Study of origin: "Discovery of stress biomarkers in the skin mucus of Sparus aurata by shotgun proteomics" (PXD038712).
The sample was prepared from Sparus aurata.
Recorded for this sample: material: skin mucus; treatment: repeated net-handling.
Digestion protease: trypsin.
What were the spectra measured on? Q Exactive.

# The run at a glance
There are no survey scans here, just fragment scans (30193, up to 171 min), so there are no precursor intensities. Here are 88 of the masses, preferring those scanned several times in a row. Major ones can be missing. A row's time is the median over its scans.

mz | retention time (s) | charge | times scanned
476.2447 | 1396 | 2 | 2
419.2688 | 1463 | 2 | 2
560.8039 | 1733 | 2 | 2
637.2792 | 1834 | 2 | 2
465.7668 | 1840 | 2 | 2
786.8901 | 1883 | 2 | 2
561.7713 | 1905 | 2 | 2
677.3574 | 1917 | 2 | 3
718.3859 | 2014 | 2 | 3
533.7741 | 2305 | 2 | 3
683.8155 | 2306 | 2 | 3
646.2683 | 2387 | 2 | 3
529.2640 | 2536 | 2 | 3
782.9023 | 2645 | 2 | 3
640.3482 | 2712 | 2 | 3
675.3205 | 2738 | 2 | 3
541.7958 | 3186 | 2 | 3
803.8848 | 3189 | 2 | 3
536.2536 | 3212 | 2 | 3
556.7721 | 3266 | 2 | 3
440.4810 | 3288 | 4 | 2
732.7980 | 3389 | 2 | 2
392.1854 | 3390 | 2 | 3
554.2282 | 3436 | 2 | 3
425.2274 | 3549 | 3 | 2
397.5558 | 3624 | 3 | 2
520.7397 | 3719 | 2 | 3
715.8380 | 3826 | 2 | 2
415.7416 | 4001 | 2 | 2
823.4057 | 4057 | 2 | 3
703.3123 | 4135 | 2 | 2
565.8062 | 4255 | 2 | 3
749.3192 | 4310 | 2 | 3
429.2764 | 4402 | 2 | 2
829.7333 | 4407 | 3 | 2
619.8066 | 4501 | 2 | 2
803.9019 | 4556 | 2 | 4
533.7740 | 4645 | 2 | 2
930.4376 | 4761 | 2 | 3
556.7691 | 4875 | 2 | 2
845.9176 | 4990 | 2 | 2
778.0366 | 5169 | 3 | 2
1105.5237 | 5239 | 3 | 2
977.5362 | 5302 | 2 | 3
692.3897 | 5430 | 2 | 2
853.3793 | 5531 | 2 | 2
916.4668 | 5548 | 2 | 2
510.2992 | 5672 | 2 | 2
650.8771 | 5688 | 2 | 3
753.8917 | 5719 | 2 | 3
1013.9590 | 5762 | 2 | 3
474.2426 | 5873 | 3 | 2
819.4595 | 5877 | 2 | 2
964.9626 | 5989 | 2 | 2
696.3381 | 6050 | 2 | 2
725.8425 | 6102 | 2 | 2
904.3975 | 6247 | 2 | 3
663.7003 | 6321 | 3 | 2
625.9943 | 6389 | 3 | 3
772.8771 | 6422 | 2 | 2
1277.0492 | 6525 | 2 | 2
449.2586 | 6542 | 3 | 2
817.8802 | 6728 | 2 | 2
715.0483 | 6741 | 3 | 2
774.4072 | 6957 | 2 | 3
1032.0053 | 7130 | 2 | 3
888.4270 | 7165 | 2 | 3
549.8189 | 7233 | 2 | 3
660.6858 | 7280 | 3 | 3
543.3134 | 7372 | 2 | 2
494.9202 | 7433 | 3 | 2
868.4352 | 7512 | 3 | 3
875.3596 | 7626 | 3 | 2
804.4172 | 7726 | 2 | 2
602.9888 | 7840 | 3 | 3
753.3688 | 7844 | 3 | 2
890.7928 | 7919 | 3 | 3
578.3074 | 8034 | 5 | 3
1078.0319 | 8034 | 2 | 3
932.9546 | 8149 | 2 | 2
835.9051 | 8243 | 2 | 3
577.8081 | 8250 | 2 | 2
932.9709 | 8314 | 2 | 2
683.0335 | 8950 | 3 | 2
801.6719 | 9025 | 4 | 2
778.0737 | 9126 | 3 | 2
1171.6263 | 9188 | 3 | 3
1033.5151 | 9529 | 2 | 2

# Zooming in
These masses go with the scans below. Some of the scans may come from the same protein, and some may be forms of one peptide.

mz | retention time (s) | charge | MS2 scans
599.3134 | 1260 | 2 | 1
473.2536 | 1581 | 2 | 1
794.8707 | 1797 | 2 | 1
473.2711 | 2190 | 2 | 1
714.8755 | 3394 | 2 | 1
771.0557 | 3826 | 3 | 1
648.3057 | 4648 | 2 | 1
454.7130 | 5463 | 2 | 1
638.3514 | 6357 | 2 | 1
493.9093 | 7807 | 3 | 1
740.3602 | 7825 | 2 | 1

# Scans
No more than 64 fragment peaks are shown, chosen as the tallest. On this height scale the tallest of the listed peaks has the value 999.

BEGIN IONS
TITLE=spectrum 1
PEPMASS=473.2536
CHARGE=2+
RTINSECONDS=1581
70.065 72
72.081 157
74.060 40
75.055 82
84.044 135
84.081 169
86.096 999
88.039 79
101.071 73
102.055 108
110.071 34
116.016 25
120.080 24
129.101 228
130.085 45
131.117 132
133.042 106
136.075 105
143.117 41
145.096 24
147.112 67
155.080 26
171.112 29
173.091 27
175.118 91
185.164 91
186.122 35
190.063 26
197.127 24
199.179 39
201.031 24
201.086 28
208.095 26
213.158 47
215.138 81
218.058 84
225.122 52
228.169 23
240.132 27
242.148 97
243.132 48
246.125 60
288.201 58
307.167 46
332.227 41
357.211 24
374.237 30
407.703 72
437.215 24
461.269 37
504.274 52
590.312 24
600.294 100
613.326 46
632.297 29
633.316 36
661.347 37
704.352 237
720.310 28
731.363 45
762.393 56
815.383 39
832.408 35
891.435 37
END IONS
Peaks accounted for: imm E-H2O at 84.044 | imm L/I at 86.096 | imm Q at 101.071 | imm E at 102.055 | y1 at 175.118 | b2-NH3 at 225.122 | b2 at 242.148 | y2 at 288.201 | y7-H2O^2+ at 407.703 | y4 at 504.274 | y5 at 633.316 | y6 at 704.352 | y7-NH3 at 815.383 | y7 at 832.408
Interpretation: IQAESELR (almost certain, 99%)
Source protein: Envoplakin a (evpla, A0A671YGU6)

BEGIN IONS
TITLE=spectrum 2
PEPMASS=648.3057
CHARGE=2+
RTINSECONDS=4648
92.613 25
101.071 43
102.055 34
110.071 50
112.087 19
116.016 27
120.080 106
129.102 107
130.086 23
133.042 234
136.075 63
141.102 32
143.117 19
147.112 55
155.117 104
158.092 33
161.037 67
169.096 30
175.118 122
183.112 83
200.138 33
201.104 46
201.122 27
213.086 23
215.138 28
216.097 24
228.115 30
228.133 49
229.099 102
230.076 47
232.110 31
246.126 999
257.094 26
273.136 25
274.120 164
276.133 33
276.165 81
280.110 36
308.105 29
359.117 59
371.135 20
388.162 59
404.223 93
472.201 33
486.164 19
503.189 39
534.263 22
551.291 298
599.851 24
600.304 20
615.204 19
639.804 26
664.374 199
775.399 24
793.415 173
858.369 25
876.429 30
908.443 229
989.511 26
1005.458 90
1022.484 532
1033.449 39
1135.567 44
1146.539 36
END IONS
Peaks accounted for: imm Q at 101.071 | imm E at 102.055 | imm R-NH3 at 112.087 | imm F at 120.080 | a1 at 133.042 | y1-NH3 at 158.092 | y1 at 175.118 | int. LN-CO at 200.138 | int. LN at 228.133 | int. ND at 230.076 | a2 at 246.126 | b2 at 274.120 | int. FQ at 276.133 | y2 at 276.165 | int. NDE at 359.117 | b3-NH3 at 371.135 | b3 at 388.162 | y3 at 404.223 | int. LNDE at 472.201 | b4-NH3 at 486.164 | b4 at 503.189 | y4-NH3 at 534.263 | y4 at 551.291 | b5-NH3 at 615.204 | y5 at 664.374 | y6-H2O at 775.399 | y6 at 793.415 | y7 at 908.443 | y8-NH3 at 1005.458 | y8 at 1022.484 | y9 at 1135.567
Interpretation: C(cam)LNDEIFQTR (almost certain, 99%)
Source protein: Envoplakin a (evpla, A0A671YGU6)

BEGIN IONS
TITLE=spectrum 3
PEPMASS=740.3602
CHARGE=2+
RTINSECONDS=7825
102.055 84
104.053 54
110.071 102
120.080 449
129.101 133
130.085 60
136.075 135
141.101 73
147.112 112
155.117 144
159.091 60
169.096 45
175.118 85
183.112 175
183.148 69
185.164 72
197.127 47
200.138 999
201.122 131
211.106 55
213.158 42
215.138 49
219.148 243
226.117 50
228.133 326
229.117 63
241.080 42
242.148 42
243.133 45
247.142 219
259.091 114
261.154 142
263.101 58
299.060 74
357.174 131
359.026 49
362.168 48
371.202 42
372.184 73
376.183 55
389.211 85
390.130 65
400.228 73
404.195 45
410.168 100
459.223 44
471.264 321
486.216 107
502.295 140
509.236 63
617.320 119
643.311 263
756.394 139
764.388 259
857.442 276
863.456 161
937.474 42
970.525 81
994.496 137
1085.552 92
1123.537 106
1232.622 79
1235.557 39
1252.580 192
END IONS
Peaks accounted for: imm E at 102.055 | imm M at 104.053 | imm F at 120.080 | y1-H2O at 129.101 | y1-NH3 at 130.085 | y1 at 147.112 | a2 at 200.138 | int. DL-CO at 201.122 | b2-NH3 at 211.106 | int. IE-CO at 215.138 | b2 at 228.133 | int. DL at 229.117 | int. EE-H2O at 241.080 | int. LQ at 242.148 | int. IE at 243.133 | int. EE at 259.091 | y2 at 261.154 | int. FD at 263.101 | b3 at 357.174 | int. VFD at 362.168 | y3-H2O at 371.202 | y3-NH3 at 372.184 | int. FDL at 376.183 | y3 at 389.211 | int. EEM at 390.130 | b4 at 486.216 | y4 at 502.295 | y5 at 617.320 | y6 at 764.388 | y7 at 863.456 | y8 at 994.496 | y9 at 1123.537 | y10-NH3 at 1235.557 | y10 at 1252.580
Interpretation: NIEEMVFDLQNK (almost certain, 99%)
Source protein: Envoplakin a (evpla, A0A671YGU6)
Probably co-isolated: VFFDITIGDAPAGR [z=2] - y1 at 175.118 | b2 at 247.142 | y4 at 400.228 | y5 at 471.264 | b4 at 509.236 | y7 at 643.311 | y8 at 756.394 | y9 at 857.442 | y10 at 970.525 | y11 at 1085.552 | y12 at 1232.622

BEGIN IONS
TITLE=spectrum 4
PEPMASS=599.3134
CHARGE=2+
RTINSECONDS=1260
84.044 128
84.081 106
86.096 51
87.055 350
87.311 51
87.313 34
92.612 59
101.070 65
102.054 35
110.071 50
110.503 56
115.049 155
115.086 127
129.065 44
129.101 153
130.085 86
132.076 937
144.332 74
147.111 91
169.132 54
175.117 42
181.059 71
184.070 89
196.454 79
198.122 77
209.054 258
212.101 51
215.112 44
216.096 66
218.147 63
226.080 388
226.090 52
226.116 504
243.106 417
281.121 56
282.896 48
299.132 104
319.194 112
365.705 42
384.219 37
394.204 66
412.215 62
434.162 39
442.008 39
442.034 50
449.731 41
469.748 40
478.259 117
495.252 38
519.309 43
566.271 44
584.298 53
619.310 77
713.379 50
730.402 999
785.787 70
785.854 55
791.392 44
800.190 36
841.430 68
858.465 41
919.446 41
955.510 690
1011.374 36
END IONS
Peaks accounted for: imm Q-NH3 at 84.044 | imm K-NH3 at 84.081 | imm L/I at 86.096 | a1 at 87.055 | imm Q at 101.070 | y1-H2O at 129.101 | y1-NH3 at 130.085 | y1 at 147.111 | int. QP-CO at 198.122 | int. PN at 212.101 | a2 at 215.112 | y2 at 218.147 | b2-NH3 at 226.080 | int. QP at 226.116 | b2 at 243.106 | int. PNS-H2O at 281.121 | int. PNS at 299.132 | y3 at 319.194 | y7^2+ at 365.705 | int. PNSI at 412.215 | y9-NH3^2+ at 469.748 | y9^2+ at 478.259 | y5 at 519.309 | int. PNSITA at 584.298 | y7-NH3 at 713.379 | y7 at 730.402 | y8-NH3 at 841.430 | y8 at 858.465 | y9 at 955.510
Interpretation: NQPQPNSITAK (almost certain, 99%)
Source protein: Envoplakin a (evpla, A0A671YGU6)

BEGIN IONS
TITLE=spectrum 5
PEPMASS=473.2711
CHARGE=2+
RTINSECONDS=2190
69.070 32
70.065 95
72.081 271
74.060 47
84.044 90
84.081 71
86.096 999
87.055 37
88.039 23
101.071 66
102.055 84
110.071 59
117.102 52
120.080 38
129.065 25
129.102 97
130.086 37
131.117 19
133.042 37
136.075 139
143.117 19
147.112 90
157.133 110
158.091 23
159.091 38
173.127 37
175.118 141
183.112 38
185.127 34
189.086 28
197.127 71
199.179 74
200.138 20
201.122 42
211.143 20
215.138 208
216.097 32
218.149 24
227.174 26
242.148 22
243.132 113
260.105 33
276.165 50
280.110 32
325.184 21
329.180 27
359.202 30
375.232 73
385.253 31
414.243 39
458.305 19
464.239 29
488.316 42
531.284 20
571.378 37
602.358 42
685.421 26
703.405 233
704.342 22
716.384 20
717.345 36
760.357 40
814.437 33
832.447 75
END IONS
Peaks accounted for: imm V at 72.081 | imm T at 74.060 | imm E-H2O at 84.044 | imm L/I at 86.096 | imm N at 87.055 | imm E at 102.055 | y1-NH3 at 158.091 | int. VT-CO at 173.127 | y1 at 175.118 | int. VT-H2O at 183.112 | int. VT at 201.122 | a2 at 215.138 | int. TN at 216.097 | b2 at 243.132 | y2 at 276.165 | int. TNL at 329.180 | y3 at 375.232 | y4 at 488.316 | y5 at 602.358 | y6 at 703.405 | y7-H2O at 814.437 | y7 at 832.447
Interpretation: IETNLVTR (almost certain, 99%)
Source protein: Envoplakin a (evpla, A0A671YGU6)

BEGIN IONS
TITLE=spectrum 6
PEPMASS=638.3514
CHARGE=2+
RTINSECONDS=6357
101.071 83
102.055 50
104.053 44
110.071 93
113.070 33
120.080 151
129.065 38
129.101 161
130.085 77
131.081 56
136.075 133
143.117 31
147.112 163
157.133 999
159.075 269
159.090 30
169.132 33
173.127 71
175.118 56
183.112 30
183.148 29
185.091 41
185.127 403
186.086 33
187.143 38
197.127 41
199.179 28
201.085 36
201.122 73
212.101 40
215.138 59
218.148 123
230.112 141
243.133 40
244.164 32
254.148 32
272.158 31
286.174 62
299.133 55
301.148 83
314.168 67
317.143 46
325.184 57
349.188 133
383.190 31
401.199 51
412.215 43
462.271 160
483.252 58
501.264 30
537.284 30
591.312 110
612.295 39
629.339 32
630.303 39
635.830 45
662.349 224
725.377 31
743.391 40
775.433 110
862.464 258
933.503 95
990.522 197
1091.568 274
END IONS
Peaks accounted for: int. GA-CO at 101.071 | imm E at 102.055 | imm M at 104.053 | int. GA at 129.065 | y1-H2O at 129.101 | y1-NH3 at 130.085 | int. TG-CO at 131.081 | y1 at 147.112 | a2 at 157.133 | int. TG at 159.075 | b2 at 185.127 | int. IT-CO at 187.143 | int. IT-H2O at 197.127 | int. AE at 201.085 | y2-NH3 at 201.122 | int. TGA-H2O at 212.101 | int. IT at 215.138 | y2 at 218.148 | int. TGA at 230.112 | int. EI at 243.133 | int. ITG-H2O at 254.148 | int. ITG at 272.158 | b3 at 286.174 | int. LAE at 314.168 | int. TGAS at 317.143 | b4-H2O at 325.184 | y3 at 349.188 | int. SLAE at 401.199 | y4 at 462.271 | b6-H2O at 483.252 | b6 at 501.264 | y11-H2O^2+ at 537.284 | y5 at 591.312 | p-H2O^2+ at 629.339 | y6 at 662.349 | y7 at 775.433 | y8 at 862.464 | y9 at 933.503 | y10 at 990.522 | y11 at 1091.568
Interpretation: AITGASLAEIMAK (almost certain, 99%)
Source protein: Large ribosomal subunit protein eL24 (RPL24, A0A671V7J4)

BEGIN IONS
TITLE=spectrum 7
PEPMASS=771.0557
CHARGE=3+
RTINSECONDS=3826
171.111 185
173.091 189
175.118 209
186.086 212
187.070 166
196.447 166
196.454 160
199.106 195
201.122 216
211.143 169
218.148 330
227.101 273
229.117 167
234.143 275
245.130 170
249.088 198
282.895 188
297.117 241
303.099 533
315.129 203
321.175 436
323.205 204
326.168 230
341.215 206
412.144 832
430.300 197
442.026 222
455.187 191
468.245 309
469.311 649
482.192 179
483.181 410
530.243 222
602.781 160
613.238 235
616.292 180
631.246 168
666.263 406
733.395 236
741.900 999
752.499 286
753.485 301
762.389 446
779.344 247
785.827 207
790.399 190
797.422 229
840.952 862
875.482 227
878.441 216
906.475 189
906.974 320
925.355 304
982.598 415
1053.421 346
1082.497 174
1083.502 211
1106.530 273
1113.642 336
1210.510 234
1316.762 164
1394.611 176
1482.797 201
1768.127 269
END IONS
Peaks accounted for: b2 at 186.086 | b3-NH3 at 297.117 | int. QDA at 315.129 | int. KPP at 323.205 | b4-NH3 at 412.144 | y4 at 469.311 | b5-H2O at 482.192 | b5-NH3 at 483.181 | b6-H2O at 613.238 | b6 at 631.246 | y14-NH3^2+ at 733.395 | y14^2+ at 741.900 | y16^2+ at 840.952 | y17^2+ at 906.475 | y17^2+ 13C at 906.974 | y9 at 982.598 | y10 at 1113.642 | y14 at 1482.797
Interpretation: QGQDAMPTPNSAMSALNKPPKK (highly likely, 90%)
Source protein: Microtubule-associated protein RP/EB family member 1 (MAPRE1, A0A671Z0T7)

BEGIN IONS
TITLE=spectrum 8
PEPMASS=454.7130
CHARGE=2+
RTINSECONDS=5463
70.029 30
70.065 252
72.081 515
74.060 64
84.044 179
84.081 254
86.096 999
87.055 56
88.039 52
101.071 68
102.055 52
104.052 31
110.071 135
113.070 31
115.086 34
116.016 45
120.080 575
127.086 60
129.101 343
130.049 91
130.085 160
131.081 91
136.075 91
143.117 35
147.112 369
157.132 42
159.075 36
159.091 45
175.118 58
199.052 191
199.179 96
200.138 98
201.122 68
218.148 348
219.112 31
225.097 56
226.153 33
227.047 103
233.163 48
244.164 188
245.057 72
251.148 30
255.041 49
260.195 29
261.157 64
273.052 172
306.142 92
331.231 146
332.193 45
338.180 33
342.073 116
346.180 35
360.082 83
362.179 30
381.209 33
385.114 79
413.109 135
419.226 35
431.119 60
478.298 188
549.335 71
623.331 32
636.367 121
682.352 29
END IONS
Peaks accounted for: imm E-H2O at 84.044 | imm K-NH3 at 84.081 | imm L/I at 86.096 | imm E at 102.055 | a1 at 116.016 | imm F at 120.080 | y1-H2O at 129.101 | y1-NH3 at 130.085 | int. SA-CO at 131.081 | y1 at 147.112 | int. SA at 159.075 | y2-H2O at 200.138 | y2-NH3 at 201.122 | y2 at 218.148 | int. AF at 219.112 | int. FL-CO at 233.163 | a2 at 245.057 | b2-H2O at 255.041 | int. FL at 261.157 | b2 at 273.052 | int. SAF at 306.142 | y3 at 331.231 | int. AFL at 332.193 | b3-H2O at 342.073 | b3 at 360.082 | b4-H2O at 413.109 | int. SAFL at 419.226 | b4 at 431.119 | y4 at 478.298 | y5 at 549.335 | y6 at 636.367
Interpretation: C(pyrocam)ESAFLAK (more likely than not, 75%)
Source protein: Large ribosomal subunit protein eL24 (RPL24, A0A671V7J4), if the peptide is right

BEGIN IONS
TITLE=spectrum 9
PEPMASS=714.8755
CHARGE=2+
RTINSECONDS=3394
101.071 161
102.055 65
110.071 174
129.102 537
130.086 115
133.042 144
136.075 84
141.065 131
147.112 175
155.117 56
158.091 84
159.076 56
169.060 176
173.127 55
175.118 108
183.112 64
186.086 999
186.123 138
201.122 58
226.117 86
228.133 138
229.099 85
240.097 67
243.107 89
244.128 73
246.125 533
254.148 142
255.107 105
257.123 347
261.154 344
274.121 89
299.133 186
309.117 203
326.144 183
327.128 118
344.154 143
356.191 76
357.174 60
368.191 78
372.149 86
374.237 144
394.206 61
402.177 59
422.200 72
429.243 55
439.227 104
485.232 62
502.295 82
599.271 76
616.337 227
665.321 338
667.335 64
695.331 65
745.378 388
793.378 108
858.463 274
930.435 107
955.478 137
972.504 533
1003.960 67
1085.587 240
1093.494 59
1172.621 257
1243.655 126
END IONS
Peaks accounted for: imm Q at 101.071 | imm E at 102.055 | y1-H2O at 129.102 | y1-NH3 at 130.086 | int. AS-H2O at 141.065 | y1 at 147.112 | a2 at 158.091 | int. AS at 159.076 | b2-NH3 at 169.060 | int. SL-CO at 173.127 | int. SL-H2O at 183.112 | b2 at 186.086 | int. SL at 201.122 | int. LN at 228.133 | b3-NH3 at 240.097 | int. NQ at 243.107 | y2-NH3 at 244.128 | b3 at 257.123 | y2 at 261.154 | b4-H2O at 326.144 | b4-NH3 at 327.128 | b4 at 344.154 | int. NQI at 356.191 | int. NLE at 357.174 | int. ENQ at 372.149 | y3 at 374.237 | b5-H2O at 439.227 | int. LENQ at 485.232 | y4 at 502.295 | y5 at 616.337 | b7-NH3 at 667.335 | y6 at 745.378 | y7 at 858.463 | y8-NH3 at 955.478 | y8 at 972.504 | y9 at 1085.587 | y10 at 1172.621 | y11 at 1243.655
Interpretation: ANASLNLENQINK (almost certain, 99%)
Source protein: Envoplakin a (evpla, A0A671YGU6)
Probably co-isolated: C(cam)LQSSSGKPDQQTELTYHQPYTER [z=4] - y1 at 175.118 | b2 at 274.121 | b3 at 402.177 | y5 at 665.321 | y6 at 793.378 | y7 at 930.435 | y8 at 1093.494

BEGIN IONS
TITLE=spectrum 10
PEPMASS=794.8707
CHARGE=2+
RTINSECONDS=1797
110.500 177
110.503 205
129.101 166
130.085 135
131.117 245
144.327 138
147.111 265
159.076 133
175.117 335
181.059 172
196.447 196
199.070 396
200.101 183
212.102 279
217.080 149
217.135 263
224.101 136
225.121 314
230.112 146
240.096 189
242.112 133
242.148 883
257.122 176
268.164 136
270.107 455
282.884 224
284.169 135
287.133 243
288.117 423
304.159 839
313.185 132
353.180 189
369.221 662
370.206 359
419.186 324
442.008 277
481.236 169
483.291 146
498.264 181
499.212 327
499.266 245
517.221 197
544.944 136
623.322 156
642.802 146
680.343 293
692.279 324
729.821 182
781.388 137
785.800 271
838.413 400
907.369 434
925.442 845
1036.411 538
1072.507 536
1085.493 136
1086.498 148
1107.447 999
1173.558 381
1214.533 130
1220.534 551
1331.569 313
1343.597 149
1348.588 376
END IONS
Peaks accounted for: y1-H2O at 129.101 | y1-NH3 at 130.085 | y1 at 147.111 | b2-H2O at 199.070 | b2 at 217.080 | b3-H2O at 270.107 | y2 at 284.169 | int. SAQ at 287.133 | b3 at 288.117 | b5-H2O at 499.212 | b5 at 517.221 | y5 at 623.322 | y12-NH3^2+ at 642.802 | y6 at 680.343 | y7 at 781.388 | y8 at 838.413 | y9 at 925.442 | y10 at 1072.507 | y11 at 1173.558
Interpretation: (ac)-SSAQTFSGTGPNQHK (almost certain, 99%)
Source protein: Transmembrane protein 43 (TMEM43, A0A671YT77)

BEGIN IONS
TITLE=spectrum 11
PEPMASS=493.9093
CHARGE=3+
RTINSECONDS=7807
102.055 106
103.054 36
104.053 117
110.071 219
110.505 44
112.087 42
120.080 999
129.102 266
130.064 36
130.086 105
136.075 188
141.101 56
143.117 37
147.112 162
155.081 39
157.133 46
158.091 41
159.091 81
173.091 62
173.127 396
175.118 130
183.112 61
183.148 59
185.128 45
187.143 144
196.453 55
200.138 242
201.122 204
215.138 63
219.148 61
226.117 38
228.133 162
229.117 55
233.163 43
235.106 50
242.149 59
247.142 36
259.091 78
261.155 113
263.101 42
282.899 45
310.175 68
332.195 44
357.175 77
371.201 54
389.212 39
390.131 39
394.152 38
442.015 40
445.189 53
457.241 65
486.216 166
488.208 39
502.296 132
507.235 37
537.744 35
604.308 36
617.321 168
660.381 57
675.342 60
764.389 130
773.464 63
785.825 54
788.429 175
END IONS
The same neutral mass as scan 3, at another charge and at about the same time. The peaks in common include that scan's b3, b4, y1, y2, y3, y4, y5 and y6.
Peaks accounted for: imm E at 102.055 | imm M at 104.053 | imm F at 120.080 | y1-H2O at 129.102 | y1-NH3 at 130.086 | y1 at 147.112 | a2 at 200.138 | b2 at 228.133 | y2 at 261.155 | b3 at 357.175 | y3-H2O at 371.201 | y3 at 389.212 | int. EEM at 390.131 | b4 at 486.216 | y4 at 502.296 | y5 at 617.321 | y6 at 764.389
Interpretation: NIEEMVFDLQNK (almost certain, 99%)
Source protein: Envoplakin a (evpla, A0A671YGU6)

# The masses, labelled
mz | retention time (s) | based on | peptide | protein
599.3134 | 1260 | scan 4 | NQPQPNSITAK | evpla
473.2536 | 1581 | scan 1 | IQAESELR | evpla
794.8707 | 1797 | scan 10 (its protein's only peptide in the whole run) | (ac)-SSAQTFSGTGPNQHK | TMEM43 (rests on one peptide)
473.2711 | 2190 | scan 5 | IETNLVTR | evpla
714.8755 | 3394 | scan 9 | ANASLNLENQINK | evpla
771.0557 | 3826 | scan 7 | QGQDAMPTPNSAMSALNKPPKK | MAPRE1
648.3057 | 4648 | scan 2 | C(cam)LNDEIFQTR | evpla
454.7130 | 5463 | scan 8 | C(pyrocam)ESAFLAK (uncertain) | RPL24, if the peptide is right
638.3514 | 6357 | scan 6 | AITGASLAEIMAK | RPL24
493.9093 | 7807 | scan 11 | NIEEMVFDLQNK | evpla
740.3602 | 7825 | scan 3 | NIEEMVFDLQNK | evpla

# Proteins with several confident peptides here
- Scans 1, 2, 3, 4, 5, 9 and 11: 6 peptides of Envoplakin a (evpla, A0A671YGU6). These scans cover residues 607-619, 1081-1090, 1281-1288, 1319-1330, 1406-1413 and 1758-1768 of its 1991 residues.